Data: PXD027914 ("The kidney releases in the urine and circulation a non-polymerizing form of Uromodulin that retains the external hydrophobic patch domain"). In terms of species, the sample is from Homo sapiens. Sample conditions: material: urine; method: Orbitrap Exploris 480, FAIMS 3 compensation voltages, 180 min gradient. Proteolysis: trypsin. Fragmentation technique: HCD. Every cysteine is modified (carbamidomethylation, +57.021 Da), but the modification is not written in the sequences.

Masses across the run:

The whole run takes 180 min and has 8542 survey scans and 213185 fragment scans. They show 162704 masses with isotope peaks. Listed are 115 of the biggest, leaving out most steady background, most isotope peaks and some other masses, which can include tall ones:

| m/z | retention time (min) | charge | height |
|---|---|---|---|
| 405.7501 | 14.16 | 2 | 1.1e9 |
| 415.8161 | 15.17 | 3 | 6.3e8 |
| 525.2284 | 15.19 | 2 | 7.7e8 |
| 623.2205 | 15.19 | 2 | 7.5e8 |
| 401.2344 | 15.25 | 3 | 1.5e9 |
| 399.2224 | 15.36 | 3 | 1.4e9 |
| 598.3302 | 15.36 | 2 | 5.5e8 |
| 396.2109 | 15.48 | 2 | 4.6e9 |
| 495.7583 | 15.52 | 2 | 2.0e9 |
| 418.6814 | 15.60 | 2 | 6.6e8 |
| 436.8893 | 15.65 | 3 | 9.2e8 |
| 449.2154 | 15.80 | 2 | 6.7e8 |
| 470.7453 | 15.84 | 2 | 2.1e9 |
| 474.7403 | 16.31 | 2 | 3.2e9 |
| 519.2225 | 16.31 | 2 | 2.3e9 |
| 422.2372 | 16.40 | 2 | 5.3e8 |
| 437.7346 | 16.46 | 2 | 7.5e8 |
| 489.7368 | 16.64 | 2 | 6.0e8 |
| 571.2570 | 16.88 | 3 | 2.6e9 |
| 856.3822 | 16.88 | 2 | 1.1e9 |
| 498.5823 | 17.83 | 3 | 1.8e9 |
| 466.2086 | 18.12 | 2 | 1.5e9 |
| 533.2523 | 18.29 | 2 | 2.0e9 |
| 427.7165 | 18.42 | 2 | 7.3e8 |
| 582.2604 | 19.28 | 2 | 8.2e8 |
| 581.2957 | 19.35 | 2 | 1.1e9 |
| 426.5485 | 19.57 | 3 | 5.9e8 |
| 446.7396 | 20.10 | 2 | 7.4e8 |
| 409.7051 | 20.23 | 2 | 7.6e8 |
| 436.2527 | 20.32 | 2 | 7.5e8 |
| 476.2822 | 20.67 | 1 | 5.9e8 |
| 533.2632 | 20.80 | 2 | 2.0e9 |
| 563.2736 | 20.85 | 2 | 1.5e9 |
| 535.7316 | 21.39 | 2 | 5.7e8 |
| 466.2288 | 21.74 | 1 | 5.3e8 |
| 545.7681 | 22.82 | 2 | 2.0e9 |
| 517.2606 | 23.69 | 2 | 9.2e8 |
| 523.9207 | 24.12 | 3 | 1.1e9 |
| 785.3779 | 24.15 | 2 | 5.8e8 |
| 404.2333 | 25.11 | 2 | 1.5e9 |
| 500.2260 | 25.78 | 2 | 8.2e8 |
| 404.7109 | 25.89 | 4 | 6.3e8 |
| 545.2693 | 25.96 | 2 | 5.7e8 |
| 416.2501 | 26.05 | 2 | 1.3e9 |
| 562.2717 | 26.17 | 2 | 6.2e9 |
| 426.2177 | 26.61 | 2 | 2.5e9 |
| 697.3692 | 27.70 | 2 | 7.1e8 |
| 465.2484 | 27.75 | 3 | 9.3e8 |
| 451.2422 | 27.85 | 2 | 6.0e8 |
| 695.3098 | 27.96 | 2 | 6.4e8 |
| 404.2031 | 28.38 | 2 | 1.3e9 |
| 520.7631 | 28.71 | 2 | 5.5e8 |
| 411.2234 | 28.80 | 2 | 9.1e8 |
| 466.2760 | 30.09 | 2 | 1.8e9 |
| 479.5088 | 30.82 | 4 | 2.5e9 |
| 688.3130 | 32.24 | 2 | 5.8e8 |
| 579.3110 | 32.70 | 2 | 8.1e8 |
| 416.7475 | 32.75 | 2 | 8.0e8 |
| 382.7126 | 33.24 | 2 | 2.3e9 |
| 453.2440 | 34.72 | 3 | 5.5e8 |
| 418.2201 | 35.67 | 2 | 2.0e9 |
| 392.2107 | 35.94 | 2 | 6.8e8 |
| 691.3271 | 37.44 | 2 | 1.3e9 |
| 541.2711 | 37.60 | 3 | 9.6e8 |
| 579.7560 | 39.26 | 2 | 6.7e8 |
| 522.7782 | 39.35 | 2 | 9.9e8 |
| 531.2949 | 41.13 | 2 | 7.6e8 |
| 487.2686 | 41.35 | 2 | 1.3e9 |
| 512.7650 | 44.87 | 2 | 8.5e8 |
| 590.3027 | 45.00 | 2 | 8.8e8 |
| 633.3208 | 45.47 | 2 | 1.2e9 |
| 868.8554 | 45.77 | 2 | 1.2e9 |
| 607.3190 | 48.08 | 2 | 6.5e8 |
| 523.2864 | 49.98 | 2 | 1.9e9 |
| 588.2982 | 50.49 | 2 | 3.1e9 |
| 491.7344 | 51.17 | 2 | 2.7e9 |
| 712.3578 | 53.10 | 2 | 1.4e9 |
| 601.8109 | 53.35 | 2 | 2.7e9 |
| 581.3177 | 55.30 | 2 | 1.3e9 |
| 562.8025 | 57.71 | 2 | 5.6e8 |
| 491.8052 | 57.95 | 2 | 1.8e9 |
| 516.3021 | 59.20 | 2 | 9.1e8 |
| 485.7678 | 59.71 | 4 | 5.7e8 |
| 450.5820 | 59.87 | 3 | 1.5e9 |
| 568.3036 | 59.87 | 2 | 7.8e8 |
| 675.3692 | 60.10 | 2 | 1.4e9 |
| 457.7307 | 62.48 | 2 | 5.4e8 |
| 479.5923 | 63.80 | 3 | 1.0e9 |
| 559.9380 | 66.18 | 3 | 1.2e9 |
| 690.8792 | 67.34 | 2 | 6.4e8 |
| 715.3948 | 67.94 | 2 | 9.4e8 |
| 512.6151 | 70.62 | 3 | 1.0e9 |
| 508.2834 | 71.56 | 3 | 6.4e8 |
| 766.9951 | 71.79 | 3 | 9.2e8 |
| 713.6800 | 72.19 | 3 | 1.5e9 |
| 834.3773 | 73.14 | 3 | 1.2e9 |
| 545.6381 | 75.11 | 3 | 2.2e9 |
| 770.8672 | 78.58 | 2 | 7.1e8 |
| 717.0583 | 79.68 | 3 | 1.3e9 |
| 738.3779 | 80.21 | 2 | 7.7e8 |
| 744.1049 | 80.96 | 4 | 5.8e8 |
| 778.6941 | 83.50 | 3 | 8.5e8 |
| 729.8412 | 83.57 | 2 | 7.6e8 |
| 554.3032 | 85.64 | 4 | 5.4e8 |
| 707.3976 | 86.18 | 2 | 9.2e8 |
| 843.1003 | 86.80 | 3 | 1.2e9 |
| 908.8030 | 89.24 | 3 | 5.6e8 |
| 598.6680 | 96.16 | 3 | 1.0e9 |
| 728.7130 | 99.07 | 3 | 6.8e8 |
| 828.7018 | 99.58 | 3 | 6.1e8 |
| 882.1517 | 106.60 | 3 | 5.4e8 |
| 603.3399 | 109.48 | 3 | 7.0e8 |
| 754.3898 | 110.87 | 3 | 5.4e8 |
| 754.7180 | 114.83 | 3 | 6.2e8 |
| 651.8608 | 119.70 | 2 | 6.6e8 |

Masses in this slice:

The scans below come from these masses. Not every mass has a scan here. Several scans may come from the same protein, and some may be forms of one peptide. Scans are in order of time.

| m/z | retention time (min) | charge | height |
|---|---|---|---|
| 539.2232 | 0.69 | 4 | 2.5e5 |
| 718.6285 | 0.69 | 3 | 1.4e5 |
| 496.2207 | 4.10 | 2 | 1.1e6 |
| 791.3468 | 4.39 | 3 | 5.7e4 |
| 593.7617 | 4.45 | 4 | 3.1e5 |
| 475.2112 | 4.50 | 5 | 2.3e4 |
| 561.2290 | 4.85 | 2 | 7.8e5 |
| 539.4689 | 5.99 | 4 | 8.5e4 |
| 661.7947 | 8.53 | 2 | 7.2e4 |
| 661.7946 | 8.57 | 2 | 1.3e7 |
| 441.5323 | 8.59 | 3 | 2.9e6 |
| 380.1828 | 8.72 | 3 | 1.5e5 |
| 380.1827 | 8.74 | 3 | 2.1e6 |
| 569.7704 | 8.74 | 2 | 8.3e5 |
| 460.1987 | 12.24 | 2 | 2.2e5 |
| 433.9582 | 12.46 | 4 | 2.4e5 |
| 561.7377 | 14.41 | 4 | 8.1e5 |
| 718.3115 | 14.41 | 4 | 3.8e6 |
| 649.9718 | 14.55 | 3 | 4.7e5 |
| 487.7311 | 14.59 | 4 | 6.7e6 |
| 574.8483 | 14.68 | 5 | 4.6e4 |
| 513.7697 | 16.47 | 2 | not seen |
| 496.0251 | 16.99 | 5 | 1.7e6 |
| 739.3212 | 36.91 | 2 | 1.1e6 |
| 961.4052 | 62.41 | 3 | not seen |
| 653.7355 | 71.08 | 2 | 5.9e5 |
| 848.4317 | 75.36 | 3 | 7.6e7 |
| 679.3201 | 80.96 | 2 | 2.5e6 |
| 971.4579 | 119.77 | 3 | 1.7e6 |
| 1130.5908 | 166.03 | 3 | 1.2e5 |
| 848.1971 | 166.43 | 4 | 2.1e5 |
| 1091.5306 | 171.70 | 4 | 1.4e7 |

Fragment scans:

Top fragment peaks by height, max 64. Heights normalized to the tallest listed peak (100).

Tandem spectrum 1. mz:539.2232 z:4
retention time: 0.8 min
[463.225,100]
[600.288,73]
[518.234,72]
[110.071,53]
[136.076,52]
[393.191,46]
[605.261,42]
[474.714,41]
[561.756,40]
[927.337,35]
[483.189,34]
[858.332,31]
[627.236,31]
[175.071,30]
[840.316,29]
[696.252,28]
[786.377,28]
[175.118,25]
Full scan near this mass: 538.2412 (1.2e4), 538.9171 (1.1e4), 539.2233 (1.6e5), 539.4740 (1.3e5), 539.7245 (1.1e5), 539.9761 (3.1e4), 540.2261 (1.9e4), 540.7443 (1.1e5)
Peptide call: SEQ(deam)HGSSSGSSSSYGQHGSGSR, 90%
Fragment annotation: 110.071 H immonium | 136.076 Y immonium | 175.071 int. SS | 175.118 y1 | 393.191 y8^2 | 463.225 y5 | 474.714 y9^2 | 483.189 b4 | 518.234 y10^2 | 561.756 y11^2 | 600.288 y6 | 605.261 y12^2 | 627.236 b6 | 696.252 b7-H2O | 840.316 b9-H2O | 858.332 b9 | 927.337 b10-H2O

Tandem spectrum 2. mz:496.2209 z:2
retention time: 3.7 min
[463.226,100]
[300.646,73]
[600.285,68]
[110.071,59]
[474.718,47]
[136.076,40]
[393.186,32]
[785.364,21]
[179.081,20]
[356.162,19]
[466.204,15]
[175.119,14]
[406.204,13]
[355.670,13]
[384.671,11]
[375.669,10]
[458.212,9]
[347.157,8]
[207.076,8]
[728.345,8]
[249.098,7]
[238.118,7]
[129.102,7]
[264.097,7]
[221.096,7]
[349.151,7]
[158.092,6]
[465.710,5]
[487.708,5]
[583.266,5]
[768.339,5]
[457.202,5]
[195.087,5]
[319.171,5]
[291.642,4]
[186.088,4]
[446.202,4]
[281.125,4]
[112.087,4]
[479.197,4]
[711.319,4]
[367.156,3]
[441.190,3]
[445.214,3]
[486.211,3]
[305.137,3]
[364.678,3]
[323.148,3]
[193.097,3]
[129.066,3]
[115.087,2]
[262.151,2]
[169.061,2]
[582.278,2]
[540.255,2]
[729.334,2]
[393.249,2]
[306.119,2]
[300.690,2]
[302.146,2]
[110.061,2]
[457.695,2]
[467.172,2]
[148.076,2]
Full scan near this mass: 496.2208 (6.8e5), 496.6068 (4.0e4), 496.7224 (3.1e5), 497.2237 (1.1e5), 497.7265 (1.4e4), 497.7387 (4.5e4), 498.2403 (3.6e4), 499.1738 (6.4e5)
Compared with scan 1, this peptide measures about 1162.44 Da lighter. The peaks in common include that scan's y1, y5, y6 and y8^2.
Peptide call: (carb)-YGQHGSGSR, 90%
Fragment annotation: 110.071 H immonium | 112.087 R-NH3 immonium | 136.076 Y immonium | 158.092 y1-NH3 | 175.119 y1 | 179.081 a1 | 186.088 int. GQ | 195.087 int. HG | 207.076 b1 | 262.151 y2 | 264.097 b2 | 291.642 y6-H2O^2 | 300.646 y6^2 | 302.146 y3-NH3 | 319.171 y3 | 323.148 int. GQH | 355.670 y7-H2O^2 | 356.162 y7-NH3^2 | 364.678 y7^2 | 384.671 y8-NH3^2 | 393.186 y8^2 | 406.204 y4 | 445.214 y5-H2O | 446.202 y5-NH3 | 463.226 y5 | 487.708 parent-NH3^2 | 582.278 y6-H2O | 600.285 y6 | 711.319 y7-NH3 | 728.345 y7 | 768.339 y8-NH3 | 785.364 y8

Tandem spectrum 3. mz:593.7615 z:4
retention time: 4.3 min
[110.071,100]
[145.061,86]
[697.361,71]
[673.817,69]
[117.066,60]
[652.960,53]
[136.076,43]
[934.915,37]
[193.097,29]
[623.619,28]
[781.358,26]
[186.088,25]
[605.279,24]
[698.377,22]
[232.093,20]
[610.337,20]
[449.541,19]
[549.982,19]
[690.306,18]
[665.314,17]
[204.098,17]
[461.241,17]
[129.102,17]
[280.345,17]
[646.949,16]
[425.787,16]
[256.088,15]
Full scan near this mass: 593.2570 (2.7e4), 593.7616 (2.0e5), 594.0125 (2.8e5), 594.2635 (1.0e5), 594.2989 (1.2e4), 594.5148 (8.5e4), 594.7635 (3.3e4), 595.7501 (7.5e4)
Peptide call: SGSGQSSGYSQHGSGSSHSSGYRK, 90%
Fragment annotation: 110.071 H immonium | 117.066 a2 | 129.102 y1-H2O | 136.076 Y immonium | 145.061 b2 | 186.088 int. GQ | 204.098 a3 | 232.093 b3 | 449.541 y13^3 | 605.279 y12^2 | 610.337 y5 | 623.619 y18^3 | 673.817 y13^2 | 697.361 y6 | 781.358 y15^2 | 934.915 y18^2

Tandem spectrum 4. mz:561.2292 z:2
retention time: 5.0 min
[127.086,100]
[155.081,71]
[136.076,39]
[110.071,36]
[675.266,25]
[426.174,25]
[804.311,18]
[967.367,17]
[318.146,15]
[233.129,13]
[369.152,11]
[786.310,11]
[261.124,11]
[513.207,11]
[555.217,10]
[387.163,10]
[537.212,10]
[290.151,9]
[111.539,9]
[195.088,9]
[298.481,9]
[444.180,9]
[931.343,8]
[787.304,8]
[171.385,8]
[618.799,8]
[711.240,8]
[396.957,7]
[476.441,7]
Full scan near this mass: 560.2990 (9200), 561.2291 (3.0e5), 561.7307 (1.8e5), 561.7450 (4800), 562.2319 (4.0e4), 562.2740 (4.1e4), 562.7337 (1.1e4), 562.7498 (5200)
Peptide call: GPYESGSGHSSG, 85%; anything else, 15%
Fragment annotation: 110.071 H immonium | 127.086 a2 | 136.076 Y immonium | 155.081 b2 | 195.088 int. GH | 233.129 int. PY-CO | 261.124 int. PY | 290.151 a3 | 318.146 b3 | 369.152 y4-H2O | 387.163 y4 | 426.174 y5-H2O | 444.180 y5 | 513.207 y6-H2O | 675.266 y8 | 786.310 y9-H2O | 804.311 y9 | 967.367 y10

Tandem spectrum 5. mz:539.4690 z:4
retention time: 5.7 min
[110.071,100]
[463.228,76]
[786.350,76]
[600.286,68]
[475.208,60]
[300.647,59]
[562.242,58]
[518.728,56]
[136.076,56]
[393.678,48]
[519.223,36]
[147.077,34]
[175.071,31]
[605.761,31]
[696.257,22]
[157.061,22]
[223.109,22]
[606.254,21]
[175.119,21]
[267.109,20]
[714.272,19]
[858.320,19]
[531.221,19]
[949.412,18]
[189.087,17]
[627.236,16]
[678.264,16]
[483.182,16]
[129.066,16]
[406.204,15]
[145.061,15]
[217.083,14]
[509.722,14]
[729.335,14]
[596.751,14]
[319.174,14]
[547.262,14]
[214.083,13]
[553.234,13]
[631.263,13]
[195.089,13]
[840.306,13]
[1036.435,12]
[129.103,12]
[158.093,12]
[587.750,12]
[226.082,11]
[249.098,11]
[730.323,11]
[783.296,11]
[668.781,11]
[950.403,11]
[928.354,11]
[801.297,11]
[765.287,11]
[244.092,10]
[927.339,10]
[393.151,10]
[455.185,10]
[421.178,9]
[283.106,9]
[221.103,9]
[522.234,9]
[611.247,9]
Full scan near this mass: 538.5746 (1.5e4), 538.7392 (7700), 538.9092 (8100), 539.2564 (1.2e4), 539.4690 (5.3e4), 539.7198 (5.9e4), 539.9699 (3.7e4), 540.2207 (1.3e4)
Compared with scan 1, the neutral mass is about 0.98 Da heavier. Recurring here: scan 1's b4, b6, b9, y1, y5 and y6. Shifted by that mass, divided by the ion's charge: that scan's y8^2 to 393.678, y9^2 to 475.208, y10^2 to 518.728, y11^2 to 562.242, y12^2 to 605.761.
Peptide call: SEQ(deam)HGSSSGSSSSYGQ(deam)HGSGSR, 95%
Fragment annotation: 110.071 H immonium | 136.076 Y immonium | 145.061 int. GS | 147.077 int. SS-CO | 157.061 int. SS-H2O | 158.093 y1-NH3 | 175.071 int. SS | 175.119 y1 | 189.087 a2 | 195.089 y4-NH3^2 | 217.083 b2 | 223.109 y5-H2O^2 | 267.109 int. Q(deam)H | 300.647 y6^2 | 319.174 y3 | 393.678 y8^2 | 406.204 y4 | 455.185 a4 | 463.228 y5 | 475.208 y9^2 | 483.182 b4 | 509.722 y10-H2O^2 | 518.728 y10^2 | 553.234 y11-H2O^2 | 562.242 y11^2 | 596.751 y12-H2O^2 | 600.286 y6 | 605.761 y12^2 | 627.236 b6 | 668.781 y14-H2O^2 | 696.257 b7-H2O | 714.272 b7 | 729.335 y7 | 783.296 b8-H2O | 786.350 y8 | 801.297 b8 | 840.306 b9-H2O | 858.320 b9 | 927.339 b10-H2O | 949.412 y9 | 1036.435 y10

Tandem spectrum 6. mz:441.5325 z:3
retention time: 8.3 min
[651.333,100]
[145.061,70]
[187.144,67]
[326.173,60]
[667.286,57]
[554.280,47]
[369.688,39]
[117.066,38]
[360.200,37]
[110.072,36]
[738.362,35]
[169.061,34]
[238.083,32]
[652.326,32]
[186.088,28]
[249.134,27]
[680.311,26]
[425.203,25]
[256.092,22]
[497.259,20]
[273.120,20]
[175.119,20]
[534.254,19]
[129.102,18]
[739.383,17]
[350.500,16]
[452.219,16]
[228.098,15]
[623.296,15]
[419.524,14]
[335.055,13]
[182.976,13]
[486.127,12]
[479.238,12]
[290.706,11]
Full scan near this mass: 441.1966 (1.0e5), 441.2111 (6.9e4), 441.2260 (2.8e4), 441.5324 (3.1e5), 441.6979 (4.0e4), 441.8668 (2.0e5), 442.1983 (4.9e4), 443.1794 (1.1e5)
Peptide call: (pyro)-QGSGSGQSPGHGQR, 99%
Fragment annotation: 110.072 H immonium | 117.066 int. GS-CO | 145.061 int. GS | 169.061 b2 | 175.119 y1 | 186.088 int. GQ | 228.098 a3 | 238.083 b3-H2O | 249.134 y4^2 | 256.092 b3 | 273.120 int. SGQ | 326.173 y6^2 | 360.200 y3 | 369.688 y7^2 | 425.203 y8-NH3^2 | 497.259 y4 | 534.254 y11^2 | 554.280 y5 | 651.333 y6 | 738.362 y7

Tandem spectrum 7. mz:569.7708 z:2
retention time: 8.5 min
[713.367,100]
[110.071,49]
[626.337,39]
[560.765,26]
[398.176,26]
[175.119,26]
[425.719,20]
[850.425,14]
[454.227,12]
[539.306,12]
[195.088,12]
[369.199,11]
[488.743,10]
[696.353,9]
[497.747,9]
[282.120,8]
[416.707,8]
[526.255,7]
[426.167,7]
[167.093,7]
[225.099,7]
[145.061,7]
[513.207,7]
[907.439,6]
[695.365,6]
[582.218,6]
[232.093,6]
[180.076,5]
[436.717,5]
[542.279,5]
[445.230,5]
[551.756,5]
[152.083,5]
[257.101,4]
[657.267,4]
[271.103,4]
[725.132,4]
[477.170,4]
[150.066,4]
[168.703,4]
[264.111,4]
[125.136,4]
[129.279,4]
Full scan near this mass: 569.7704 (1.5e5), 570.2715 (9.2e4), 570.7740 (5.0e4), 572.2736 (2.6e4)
Peptide call: SGSGHSSGLGHR, 99%
Fragment annotation: 110.071 H immonium | 145.061 b2 | 167.093 int. GH-CO | 175.119 y1 | 195.088 int. GH | 225.099 int. HS | 232.093 b3 | 257.101 b6^2 | 264.111 int. SGH-H2O | 271.103 b4-H2O | 282.120 int. SGH | 369.199 y3 | 398.176 a5 | 416.707 y8-H2O^2 | 425.719 y8^2 | 426.167 b5 | 445.230 y9-H2O^2 | 454.227 y9^2 | 488.743 y10-H2O^2 | 497.747 y10^2 | 513.207 b6 | 526.255 y11^2 | 539.306 y5 | 560.765 parent-H2O^2 | 582.218 b7-H2O | 626.337 y6 | 657.267 b8 | 695.365 y7-H2O | 696.353 y7-NH3 | 713.367 y7 | 850.425 y8 | 907.439 y9

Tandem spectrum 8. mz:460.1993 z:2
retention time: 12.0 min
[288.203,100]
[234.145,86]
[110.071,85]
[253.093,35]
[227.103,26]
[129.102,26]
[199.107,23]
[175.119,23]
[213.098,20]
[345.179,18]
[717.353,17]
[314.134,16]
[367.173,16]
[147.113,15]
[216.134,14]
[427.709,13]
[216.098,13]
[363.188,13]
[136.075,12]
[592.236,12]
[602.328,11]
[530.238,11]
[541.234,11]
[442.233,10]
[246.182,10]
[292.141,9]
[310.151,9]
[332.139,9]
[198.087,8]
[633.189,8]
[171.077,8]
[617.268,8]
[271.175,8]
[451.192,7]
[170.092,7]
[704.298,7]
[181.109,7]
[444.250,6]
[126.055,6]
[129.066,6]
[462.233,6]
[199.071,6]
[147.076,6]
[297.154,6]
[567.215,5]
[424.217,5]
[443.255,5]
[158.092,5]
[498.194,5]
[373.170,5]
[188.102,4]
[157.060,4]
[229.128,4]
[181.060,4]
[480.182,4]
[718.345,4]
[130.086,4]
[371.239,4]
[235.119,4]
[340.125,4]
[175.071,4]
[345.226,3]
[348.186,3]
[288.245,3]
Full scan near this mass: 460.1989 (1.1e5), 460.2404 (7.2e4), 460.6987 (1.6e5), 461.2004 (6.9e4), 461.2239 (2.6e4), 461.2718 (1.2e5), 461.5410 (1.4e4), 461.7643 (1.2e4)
Peptide call: QSSSYGPHG, 99%
Fragment annotation: 110.071 H immonium | 136.075 Y immonium | 188.102 a2 | 198.087 b2-H2O | 199.071 b2-NH3 | 213.098 y2 | 216.098 b2 | 292.141 y3-H2O | 310.151 y3 | 367.173 y4 | 451.192 parent-H2O^2 | 530.238 y5 | 592.236 b6-H2O | 617.268 y6 | 704.298 y7

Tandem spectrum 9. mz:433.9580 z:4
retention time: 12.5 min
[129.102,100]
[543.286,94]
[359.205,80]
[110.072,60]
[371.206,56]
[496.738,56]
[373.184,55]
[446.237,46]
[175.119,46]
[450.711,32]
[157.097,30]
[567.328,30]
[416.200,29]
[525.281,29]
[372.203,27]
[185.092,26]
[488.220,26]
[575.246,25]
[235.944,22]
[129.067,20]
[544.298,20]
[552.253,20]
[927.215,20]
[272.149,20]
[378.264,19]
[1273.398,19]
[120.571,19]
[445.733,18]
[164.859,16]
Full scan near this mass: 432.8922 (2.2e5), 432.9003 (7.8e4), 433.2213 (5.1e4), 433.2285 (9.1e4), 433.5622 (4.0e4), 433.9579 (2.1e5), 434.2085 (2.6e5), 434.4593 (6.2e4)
Peptide call: LGHGQHGSGSGQSPSPSR, 90%
Fragment annotation: 110.072 H immonium | 157.097 int. SP-CO | 175.119 y1 | 185.092 int. SP | 272.149 y5^2 | 359.205 y3 | 416.200 b9^2 | 446.237 y4 | 450.711 b10-H2O^2 | 488.220 b11^2 | 525.281 y5-H2O | 543.286 y5 | 552.253 b12^2

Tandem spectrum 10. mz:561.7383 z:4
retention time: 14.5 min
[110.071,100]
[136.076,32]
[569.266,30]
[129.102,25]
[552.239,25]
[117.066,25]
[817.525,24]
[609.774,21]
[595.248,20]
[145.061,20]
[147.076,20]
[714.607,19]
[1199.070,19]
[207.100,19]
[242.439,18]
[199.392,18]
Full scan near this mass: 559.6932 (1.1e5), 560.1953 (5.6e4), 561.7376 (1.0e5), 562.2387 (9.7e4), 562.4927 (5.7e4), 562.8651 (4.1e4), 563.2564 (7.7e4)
Relative to scan 3, the neutral mass is about 128.09 Da lighter. Recurring here: that scan's b2. Moved by the same mass, divided by the ion's charge: that scan's y6 to 569.266 (y5 here), y13^2 to 609.774 (y12^2 here).
Peptide call: SGSGQSSGYSQHGSGSSHSSGYR, 60%; anything else, 40%
Fragment annotation: 110.071 H immonium | 117.066 a2 | 136.076 Y immonium | 145.061 b2 | 552.239 y5-NH3 | 569.266 y5 | 609.774 y12^2

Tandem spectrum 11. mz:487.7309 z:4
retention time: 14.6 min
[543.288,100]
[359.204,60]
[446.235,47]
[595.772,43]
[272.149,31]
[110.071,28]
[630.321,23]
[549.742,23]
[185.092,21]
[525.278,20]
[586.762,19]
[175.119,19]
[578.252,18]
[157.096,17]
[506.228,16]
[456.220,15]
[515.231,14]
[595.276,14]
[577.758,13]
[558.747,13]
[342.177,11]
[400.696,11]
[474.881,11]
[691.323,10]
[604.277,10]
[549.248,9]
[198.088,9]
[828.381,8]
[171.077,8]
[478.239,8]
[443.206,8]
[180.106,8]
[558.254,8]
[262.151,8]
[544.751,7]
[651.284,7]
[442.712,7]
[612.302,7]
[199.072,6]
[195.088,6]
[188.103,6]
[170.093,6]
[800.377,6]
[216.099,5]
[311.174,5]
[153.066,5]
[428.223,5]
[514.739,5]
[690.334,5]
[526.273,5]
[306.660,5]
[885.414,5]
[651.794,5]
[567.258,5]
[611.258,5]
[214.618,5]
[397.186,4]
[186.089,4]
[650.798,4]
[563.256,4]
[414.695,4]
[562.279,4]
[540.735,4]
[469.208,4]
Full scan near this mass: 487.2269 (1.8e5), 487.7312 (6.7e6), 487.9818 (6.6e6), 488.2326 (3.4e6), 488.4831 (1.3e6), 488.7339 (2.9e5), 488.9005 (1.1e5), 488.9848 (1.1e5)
Relative to scan 9, this peptide measures about 215.09 Da heavier. The peaks in common include scan 9's y1, y3, y4, y5 and y5^2. Shifted by that mass, divided by the ion's charge: that scan's b11^2 to 595.772 (b13^2 here).
Peptide call: QSLGHGQHGSGSGQSPSPSR, 90%
Fragment annotation: 110.071 H immonium | 157.096 int. SP-CO | 175.119 y1 | 180.106 y3^2 | 185.092 int. SP | 186.089 int. GQ | 188.103 a2 | 195.088 int. GH | 198.088 b2-H2O | 199.072 b2-NH3 | 214.618 y4-H2O^2 | 216.099 b2 | 262.151 y2 | 272.149 y5^2 | 306.660 y6-H2O^2 | 311.174 b3-H2O | 342.177 y3-NH3 | 359.204 y3 | 414.695 b8-NH3^2 | 428.223 y4-H2O | 442.712 b9-H2O^2 | 443.206 b9-NH3^2 | 446.235 y4 | 469.208 b15^3 | 514.739 b11-H2O^2 | 515.231 b11-NH3^2 | 525.278 y5-H2O | 543.288 y5 | 558.254 b12-H2O^2 | 558.747 b12-NH3^2 | 562.279 b6-H2O | 563.256 b6-NH3 | 567.258 b12^2 | 586.762 b13-H2O^2 | 595.772 b13^2 | 630.321 y6 | 650.798 b14-H2O^2 | 651.284 b14-NH3^2 | 690.334 b7-H2O | 691.323 b7-NH3 | 828.381 b8-NH3

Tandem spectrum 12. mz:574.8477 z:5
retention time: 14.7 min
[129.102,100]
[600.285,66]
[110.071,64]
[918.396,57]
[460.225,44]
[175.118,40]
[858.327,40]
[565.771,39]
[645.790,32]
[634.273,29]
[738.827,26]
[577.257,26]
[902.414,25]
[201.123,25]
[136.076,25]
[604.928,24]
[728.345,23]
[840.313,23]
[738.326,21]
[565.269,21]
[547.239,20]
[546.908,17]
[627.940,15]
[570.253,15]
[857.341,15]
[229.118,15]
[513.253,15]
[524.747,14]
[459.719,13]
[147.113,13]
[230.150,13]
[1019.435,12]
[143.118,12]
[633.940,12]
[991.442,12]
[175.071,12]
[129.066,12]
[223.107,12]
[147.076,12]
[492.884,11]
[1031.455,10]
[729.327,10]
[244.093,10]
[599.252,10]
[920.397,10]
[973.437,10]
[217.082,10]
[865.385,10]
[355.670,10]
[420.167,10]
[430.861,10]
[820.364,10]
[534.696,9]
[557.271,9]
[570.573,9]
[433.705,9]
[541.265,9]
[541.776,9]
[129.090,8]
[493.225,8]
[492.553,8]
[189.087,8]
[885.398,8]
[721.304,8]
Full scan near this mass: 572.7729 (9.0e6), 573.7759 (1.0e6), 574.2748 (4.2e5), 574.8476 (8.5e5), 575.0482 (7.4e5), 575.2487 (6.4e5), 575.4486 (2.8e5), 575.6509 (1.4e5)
Peptide call: SEQ(deam)HGSSSGLSSSYGQHGSGSHQSSGHGR, 45%; SEQHGSSSGLSSSYGQ(deam)HGSGSHQSSGHGR, 30%; anything else, 25%
The fragments leave the site open.
Fragment annotation, assuming the first: 110.071 H immonium | 136.076 Y immonium | 147.076 int. SS-CO | 175.071 int. SS | 175.118 y1 | 189.087 a2 | 201.123 int. LS | 217.082 b2 | 355.670 y7-H2O^2 | 430.861 y13^3 | 492.553 y15^3 | 492.884 y15^3 iso1 | 513.253 y5 | 546.908 y16^3 | 547.239 y16^3 iso1 | 577.257 y12^2 | 600.285 y6 | 604.928 y18^3 | 633.940 y19^3 | 645.790 y13^2 | 728.345 y7 | 729.327 y15-H2O^2 | 738.326 y15^2 | 738.827 y15^2 iso1 | 840.313 b9-H2O | 858.327 b9 | 991.442 y10-H2O

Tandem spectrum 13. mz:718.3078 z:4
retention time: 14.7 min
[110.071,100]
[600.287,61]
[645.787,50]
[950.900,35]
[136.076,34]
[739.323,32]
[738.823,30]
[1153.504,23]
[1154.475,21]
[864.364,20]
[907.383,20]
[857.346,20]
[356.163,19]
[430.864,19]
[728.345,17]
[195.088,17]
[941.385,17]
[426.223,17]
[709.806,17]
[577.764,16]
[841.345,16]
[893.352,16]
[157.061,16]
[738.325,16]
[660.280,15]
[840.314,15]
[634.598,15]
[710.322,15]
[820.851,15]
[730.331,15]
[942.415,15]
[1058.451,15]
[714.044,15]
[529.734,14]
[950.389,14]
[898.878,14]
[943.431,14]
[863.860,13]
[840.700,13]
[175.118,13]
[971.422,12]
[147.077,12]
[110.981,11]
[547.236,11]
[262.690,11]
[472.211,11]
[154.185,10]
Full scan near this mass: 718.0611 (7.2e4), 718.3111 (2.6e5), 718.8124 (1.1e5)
Peptide call: SEQHGSSSGLSSSYGQ(deam)HGSGSHQSSGHGR, 80%; anything else, 20%
Fragment annotation: 110.071 H immonium | 136.076 Y immonium | 175.118 y1 | 195.088 int. HG | 356.163 y7-NH3^2 | 426.223 y4 | 430.864 y13^3 | 547.236 y16^3 | 600.287 y6 | 645.787 y13^2 | 710.322 y14^2 | 714.044 parent-NH3^4 | 728.345 y7 | 738.823 y15^2 | 739.323 y15^2 iso1 | 840.314 b9-NH3 | 857.346 b9 | 863.860 y17^2 | 864.364 y17^2 iso1 | 898.878 y18-NH3^2 | 907.383 y18^2 | 950.900 y19^2 | 1153.504 y12

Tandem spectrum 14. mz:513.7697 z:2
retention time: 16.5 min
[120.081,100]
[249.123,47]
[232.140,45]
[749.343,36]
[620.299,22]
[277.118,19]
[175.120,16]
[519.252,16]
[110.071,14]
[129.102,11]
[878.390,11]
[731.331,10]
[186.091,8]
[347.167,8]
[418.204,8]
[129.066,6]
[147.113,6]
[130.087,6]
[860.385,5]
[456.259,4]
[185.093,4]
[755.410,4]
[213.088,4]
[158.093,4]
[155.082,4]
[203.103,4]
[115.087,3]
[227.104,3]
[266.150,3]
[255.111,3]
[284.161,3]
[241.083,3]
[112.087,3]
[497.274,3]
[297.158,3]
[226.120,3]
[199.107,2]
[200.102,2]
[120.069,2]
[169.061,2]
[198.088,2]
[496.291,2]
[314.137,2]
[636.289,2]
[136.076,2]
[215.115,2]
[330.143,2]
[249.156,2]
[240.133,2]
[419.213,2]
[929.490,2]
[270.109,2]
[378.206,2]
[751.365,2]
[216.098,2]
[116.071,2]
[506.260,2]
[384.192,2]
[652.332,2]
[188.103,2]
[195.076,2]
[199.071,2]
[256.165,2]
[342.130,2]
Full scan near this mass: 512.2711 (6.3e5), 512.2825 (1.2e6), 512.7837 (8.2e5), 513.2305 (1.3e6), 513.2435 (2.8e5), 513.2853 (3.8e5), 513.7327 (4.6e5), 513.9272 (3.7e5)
Peptide call: PAGAALQADGR, 99%
Fragment annotation: 112.087 R-NH3 immonium | 158.093 y1-NH3 | 175.120 y1 | 215.115 y2-NH3 | 226.120 b3 | 232.140 y2 | 297.158 b4 | 330.143 y3-NH3 | 347.167 y3 | 418.204 y4 | 929.490 y10

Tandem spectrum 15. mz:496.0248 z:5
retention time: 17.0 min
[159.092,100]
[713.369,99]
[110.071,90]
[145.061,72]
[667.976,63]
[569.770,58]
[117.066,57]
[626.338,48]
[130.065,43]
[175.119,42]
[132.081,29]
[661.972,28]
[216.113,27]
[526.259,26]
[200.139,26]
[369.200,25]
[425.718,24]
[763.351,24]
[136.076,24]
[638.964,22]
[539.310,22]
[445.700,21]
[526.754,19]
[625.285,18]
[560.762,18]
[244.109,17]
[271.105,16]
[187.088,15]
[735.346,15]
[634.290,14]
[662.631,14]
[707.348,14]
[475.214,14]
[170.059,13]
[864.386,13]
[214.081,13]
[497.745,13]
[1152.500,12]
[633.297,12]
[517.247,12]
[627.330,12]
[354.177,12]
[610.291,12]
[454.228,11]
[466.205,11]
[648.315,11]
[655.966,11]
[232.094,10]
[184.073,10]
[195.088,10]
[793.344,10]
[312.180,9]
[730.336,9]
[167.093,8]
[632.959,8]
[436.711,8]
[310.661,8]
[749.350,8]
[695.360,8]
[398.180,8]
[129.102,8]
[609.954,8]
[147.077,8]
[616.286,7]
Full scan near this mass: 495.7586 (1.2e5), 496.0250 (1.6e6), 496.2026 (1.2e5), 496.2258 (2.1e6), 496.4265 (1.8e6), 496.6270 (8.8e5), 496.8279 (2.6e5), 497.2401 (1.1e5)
Against scan 7, the neutral mass is about 1337.56 Da heavier. Recurring here: that scan's y3, y5, y6, y7, y8^2, y9^2, y10^2 and y11^2.
Peptide call: SGSGWSSSRGPYESGSGHSSGLGHR, 99%
Fragment annotation: 110.071 H immonium | 117.066 a2 | 136.076 Y immonium | 145.061 b2 | 159.092 W immonium | 167.093 int. GH-CO | 175.119 y1 | 195.088 int. GH | 214.081 b3-H2O | 216.113 int. GW-CO | 232.094 b3 | 244.109 int. GW | 271.105 b4-H2O | 312.180 y2 | 369.200 y3 | 425.718 y8^2 | 454.228 y9^2 | 466.205 b10-H2O^2 | 475.214 b10^2 | 497.745 y10^2 | 517.247 y11-H2O^2 | 526.259 y11^2 | 539.310 y5 | 560.762 y12-H2O^2 | 569.770 y12^2 | 609.954 y18^3 | 610.291 y18^3 iso1 | 625.285 y13-H2O^2 | 626.338 y6 | 634.290 y13^2 | 638.964 y19^3 | 667.976 y20^3 | 695.360 y7-H2O | 713.369 y7

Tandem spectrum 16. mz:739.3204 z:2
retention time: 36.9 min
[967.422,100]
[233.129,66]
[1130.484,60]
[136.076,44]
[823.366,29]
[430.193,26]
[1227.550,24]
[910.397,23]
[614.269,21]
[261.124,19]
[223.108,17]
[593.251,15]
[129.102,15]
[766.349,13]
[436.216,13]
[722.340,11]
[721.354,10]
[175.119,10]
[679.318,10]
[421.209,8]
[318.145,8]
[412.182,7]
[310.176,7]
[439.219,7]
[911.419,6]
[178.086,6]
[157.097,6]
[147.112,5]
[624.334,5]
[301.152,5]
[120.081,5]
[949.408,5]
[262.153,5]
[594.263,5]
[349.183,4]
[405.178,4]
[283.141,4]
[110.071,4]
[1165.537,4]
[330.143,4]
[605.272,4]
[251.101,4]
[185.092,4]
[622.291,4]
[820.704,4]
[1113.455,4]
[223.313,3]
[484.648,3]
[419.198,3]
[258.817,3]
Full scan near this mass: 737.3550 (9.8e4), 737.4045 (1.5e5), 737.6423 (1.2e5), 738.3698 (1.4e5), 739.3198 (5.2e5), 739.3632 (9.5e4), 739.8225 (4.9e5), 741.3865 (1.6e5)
Peptide call: YSPYGSGSGWSSSR, 99%
Fragment annotation: 136.076 Y immonium | 157.097 int. SP-CO | 175.119 y1 | 185.092 int. SP | 223.108 a2 | 233.129 int. PY-CO | 251.101 b2 | 261.124 int. PY | 262.153 y2 | 318.145 int. PYG | 330.143 b3-H2O | 349.183 y3 | 405.178 int. SPYG | 412.182 y8^2 | 436.216 y4 | 605.272 y5-NH3 | 614.269 y12^2 | 622.291 y5 | 679.318 y6 | 766.349 y7 | 823.366 y8 | 910.397 y9 | 949.408 y10-H2O | 967.422 y10 | 1113.455 y11-NH3 | 1130.484 y11 | 1227.550 y12

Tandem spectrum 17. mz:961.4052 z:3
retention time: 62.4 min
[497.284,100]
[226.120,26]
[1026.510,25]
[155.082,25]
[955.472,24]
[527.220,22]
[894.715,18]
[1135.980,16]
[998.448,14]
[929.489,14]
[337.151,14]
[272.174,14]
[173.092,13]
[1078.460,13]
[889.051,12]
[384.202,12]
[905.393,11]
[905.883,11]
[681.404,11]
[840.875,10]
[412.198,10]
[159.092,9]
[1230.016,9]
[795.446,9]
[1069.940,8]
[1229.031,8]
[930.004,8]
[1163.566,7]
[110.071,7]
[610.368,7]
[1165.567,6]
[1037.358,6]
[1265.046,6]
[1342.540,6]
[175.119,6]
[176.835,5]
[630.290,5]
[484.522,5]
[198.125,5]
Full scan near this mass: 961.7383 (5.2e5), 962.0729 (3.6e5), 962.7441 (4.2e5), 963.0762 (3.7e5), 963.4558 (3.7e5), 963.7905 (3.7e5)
Peptide call: EAPGAWDCSVENGGCEHACNAIPGAPR, 99%
Fragment annotation: 110.071 H immonium | 155.082 int. PG | 159.092 W immonium | 173.092 a2 | 175.119 y1 | 226.120 int. APG | 272.174 y2 | 337.151 b4-H2O | 412.198 int. PGAW | 497.284 y5 | 610.368 y6 | 681.404 y7 | 795.446 y8 | 840.875 y16^2 | 894.715 y25^3 | 905.393 y17^2 | 955.472 y9 | 998.448 y19^2 | 1026.510 y10 | 1069.940 y20-NH3^2 | 1078.460 y20^2 | 1135.980 y21^2 | 1163.566 y11 | 1229.031 y22^2

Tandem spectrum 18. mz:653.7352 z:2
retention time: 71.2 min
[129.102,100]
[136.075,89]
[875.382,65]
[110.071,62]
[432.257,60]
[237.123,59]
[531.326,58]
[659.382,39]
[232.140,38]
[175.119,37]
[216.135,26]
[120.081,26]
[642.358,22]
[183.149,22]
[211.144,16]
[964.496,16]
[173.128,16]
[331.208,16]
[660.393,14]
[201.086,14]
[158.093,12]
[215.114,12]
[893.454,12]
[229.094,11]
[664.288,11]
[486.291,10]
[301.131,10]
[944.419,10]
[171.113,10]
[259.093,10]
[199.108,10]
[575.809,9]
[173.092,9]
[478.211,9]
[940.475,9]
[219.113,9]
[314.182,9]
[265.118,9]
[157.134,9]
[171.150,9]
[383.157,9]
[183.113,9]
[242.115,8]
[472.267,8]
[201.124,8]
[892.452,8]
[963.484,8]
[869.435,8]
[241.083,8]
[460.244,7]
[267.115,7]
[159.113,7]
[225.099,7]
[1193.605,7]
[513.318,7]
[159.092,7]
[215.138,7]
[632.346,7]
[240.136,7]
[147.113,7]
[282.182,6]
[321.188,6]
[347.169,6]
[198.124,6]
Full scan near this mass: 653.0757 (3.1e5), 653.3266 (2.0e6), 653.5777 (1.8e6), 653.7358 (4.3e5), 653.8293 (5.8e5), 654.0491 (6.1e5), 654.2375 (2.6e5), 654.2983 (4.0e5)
Peptide call: not identified

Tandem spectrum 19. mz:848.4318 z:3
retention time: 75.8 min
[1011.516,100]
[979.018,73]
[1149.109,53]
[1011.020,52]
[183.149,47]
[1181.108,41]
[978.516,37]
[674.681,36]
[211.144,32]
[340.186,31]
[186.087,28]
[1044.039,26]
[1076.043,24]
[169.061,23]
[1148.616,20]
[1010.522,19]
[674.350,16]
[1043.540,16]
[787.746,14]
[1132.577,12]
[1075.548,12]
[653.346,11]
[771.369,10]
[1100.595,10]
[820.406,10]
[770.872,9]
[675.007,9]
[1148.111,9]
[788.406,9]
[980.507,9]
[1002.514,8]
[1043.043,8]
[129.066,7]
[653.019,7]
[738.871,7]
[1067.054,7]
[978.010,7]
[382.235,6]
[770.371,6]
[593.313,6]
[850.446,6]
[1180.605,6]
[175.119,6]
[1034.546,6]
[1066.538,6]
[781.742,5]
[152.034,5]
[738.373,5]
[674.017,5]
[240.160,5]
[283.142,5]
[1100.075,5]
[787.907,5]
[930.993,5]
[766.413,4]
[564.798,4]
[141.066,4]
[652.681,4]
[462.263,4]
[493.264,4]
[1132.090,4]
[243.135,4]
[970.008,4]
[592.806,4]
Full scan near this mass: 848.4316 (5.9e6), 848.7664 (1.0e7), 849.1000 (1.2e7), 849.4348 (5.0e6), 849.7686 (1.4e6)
Peptide call: unknown

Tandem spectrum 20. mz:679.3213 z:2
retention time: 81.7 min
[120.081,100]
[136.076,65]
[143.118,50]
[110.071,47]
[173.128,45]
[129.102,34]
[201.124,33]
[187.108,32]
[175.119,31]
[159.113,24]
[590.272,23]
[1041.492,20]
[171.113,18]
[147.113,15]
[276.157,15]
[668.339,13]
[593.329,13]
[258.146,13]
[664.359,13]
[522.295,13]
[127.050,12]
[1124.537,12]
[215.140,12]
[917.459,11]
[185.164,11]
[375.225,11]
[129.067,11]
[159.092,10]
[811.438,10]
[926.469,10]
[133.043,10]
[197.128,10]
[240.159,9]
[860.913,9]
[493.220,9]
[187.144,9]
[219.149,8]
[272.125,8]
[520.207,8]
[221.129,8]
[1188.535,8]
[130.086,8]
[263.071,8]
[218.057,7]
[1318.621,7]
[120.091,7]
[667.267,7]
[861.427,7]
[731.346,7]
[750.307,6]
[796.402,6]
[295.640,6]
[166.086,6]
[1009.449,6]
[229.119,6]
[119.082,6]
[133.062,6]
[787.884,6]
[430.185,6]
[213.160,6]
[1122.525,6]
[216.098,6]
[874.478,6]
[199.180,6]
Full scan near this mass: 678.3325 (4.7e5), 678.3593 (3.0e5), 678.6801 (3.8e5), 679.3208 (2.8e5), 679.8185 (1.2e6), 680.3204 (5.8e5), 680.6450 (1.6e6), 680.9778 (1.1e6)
Peptide call: unknown

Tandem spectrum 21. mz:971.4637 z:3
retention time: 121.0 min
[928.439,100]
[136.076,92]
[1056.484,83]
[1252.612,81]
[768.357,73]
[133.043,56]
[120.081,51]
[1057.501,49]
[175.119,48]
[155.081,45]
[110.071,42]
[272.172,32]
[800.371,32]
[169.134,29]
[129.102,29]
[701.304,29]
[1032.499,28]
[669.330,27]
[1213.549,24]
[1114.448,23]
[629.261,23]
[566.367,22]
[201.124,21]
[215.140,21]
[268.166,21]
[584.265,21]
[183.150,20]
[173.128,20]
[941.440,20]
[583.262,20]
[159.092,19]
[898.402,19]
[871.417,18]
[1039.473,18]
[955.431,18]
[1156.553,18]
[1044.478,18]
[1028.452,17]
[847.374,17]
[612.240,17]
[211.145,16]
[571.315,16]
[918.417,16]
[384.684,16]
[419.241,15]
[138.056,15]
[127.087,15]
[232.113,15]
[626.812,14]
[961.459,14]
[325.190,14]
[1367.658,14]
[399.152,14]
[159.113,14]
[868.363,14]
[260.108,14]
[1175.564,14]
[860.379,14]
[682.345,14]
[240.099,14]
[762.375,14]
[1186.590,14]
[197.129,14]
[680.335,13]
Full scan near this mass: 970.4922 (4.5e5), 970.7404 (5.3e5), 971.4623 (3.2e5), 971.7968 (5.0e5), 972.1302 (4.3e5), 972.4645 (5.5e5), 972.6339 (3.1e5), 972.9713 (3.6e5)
Peptide call: LTEQVFNEAPGISCNPVQGAMYSFPR, 99%
Fragment annotation: 120.081 F immonium | 127.087 int. PG-CO | 133.043 C(cam) immonium | 136.076 Y immonium | 155.081 int. PG | 173.128 int. IS-CO | 175.119 y1 | 197.129 b2-H2O | 201.124 int. IS | 215.140 b2 | 260.108 int. GAM | 268.166 int. PGI | 272.172 y2 | 325.190 int. PVQ | 419.241 y3 | 571.315 b5 | 626.812 y11^2 | 669.330 y5 | 800.371 y6 | 871.417 y7 | 928.439 y8 | 961.459 b8 | 1032.499 b9 | 1039.473 y9-NH3 | 1056.484 y9 | 1186.590 b11 | 1252.612 y11

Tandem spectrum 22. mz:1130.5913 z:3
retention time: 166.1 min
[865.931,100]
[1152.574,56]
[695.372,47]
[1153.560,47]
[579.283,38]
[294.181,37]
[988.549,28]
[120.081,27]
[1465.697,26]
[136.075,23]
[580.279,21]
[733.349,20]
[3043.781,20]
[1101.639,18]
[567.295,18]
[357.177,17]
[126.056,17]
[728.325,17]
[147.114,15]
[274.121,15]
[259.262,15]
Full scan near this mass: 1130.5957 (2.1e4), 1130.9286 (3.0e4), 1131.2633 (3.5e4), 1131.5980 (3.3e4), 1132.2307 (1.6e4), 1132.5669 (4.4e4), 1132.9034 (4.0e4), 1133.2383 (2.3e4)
Peptide call: LCPPVPGQALLDLVVSPPAPTDPSFAQFQAEK, 60%; anything else, 40%
Fragment annotation: 120.081 F immonium | 147.114 y1 | 274.121 b2 | 294.181 int. PPV | 567.295 b5 | 733.349 y13^2 | 865.931 y16^2 | 1152.574 y10 | 1465.697 y13

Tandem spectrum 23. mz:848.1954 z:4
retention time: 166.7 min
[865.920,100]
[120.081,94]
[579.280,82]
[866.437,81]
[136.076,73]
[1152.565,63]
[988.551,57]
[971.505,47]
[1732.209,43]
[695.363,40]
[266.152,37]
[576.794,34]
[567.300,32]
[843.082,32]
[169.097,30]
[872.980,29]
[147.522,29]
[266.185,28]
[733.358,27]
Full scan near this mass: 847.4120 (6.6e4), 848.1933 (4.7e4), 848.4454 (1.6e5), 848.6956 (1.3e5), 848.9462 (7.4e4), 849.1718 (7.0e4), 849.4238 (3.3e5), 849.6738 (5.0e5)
Peptide call: LCPPVPGQALLDLVVSPPAPTDPSFAQFQAEK, 60%; anything else, 40%
Fragment annotation: 120.081 F immonium | 266.152 int. PPA | 567.300 b5 | 576.794 y10^2 | 579.280 int. PPAPTD | 733.358 y13^2 | 865.920 y16^2 | 1152.565 y10

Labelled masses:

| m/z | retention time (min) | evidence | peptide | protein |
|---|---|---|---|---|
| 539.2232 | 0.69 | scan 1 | SEQ(deam)HGSSSGSSSSYGQHGSGSR | HRNR, a contaminant |
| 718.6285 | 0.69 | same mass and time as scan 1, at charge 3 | SEQ(deam)HGSSSGSSSSYGQHGSGSR | HRNR, a contaminant |
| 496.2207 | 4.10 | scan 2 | (carb)-YGQHGSGSR | HRNR, a contaminant |
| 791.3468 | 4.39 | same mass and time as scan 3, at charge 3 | SGSGQSSGYSQHGSGSSHSSGYRK | HRNR, a contaminant |
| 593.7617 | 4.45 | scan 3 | SGSGQSSGYSQHGSGSSHSSGYRK | HRNR, a contaminant |
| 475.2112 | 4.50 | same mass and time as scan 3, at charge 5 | SGSGQSSGYSQHGSGSSHSSGYRK | HRNR, a contaminant |
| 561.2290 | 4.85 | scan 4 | GPYESGSGHSSG | HRNR, a contaminant |
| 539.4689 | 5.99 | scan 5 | SEQ(deam)HGSSSGSSSSYGQ(deam)HGSGSR | HRNR, a contaminant |
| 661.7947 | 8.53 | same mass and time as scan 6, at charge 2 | (pyro)-QGSGSGQSPGHGQR | HRNR, a contaminant |
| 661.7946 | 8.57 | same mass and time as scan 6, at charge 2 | (pyro)-QGSGSGQSPGHGQR | HRNR, a contaminant |
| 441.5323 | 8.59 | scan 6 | (pyro)-QGSGSGQSPGHGQR | HRNR, a contaminant |
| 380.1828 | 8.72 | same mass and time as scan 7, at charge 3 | SGSGHSSGLGHR | HRNR, a contaminant |
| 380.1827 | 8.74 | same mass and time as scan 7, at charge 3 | SGSGHSSGLGHR | HRNR, a contaminant |
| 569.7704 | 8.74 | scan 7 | SGSGHSSGLGHR | HRNR, a contaminant |
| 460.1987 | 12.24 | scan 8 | QSSSYGPHG | HRNR, a contaminant |
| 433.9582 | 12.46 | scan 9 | LGHGQHGSGSGQSPSPSR | HRNR, a contaminant |
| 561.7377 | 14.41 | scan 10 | SGSGQSSGYSQHGSGSSHSSGYR (uncertain) | HRNR, a contaminant, if the peptide is right |
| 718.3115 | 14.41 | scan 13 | SEQHGSSSGLSSSYGQ(deam)HGSGSHQSSGHGR (uncertain) | HRNR, a contaminant, if the peptide is right |
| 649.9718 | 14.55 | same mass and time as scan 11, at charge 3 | QSLGHGQHGSGSGQSPSPSR | HRNR, a contaminant |
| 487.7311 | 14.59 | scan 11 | QSLGHGQHGSGSGQSPSPSR | HRNR, a contaminant |
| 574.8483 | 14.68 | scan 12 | SEQ(deam)HGSSSGLSSSYGQHGSGSHQSSGHGR (only a guess) | HRNR, a contaminant, if the peptide is right |
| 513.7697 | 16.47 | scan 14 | PAGAALQADGR | THBD |
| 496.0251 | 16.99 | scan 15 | SGSGWSSSRGPYESGSGHSSGLGHR | HRNR, a contaminant |
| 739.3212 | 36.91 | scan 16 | YSPYGSGSGWSSSR | HRNR, a contaminant |
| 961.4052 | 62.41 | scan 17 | EAPGAWDCSVENGGCEHACNAIPGAPR | THBD |
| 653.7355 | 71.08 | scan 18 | unassigned | - |
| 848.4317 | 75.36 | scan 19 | unassigned | - |
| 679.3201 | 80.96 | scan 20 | unassigned | - |
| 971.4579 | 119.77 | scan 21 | LTEQVFNEAPGISCNPVQGAMYSFPR | GPT |
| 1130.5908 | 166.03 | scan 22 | LCPPVPGQALLDLVVSPPAPTDPSFAQFQAEK (uncertain) | GPT, if the peptide is right |
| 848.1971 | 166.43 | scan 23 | LCPPVPGQALLDLVVSPPAPTDPSFAQFQAEK (uncertain) | GPT, if the peptide is right |
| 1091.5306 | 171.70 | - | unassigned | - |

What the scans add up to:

- Scans 1, 2, 3, 4, 5, 6, 7, 8, 9, 11, 15 and 16: 11 peptides of Hornerin (HRNR, Q86YZ3), a common contaminant. These scans cover residues 283-291, 554-562, 572-583, 705-728, 970-1011, 1029-1053, 1118-1131 and 1494-1507 of its 2850 residues. Scans 10, 12 and 13 may belong here too.
- Scans 14 and 17: 2 peptides of Thrombomodulin (THBD, P07204). These scans cover residues 238-264 and 268-278 of its 575 residues.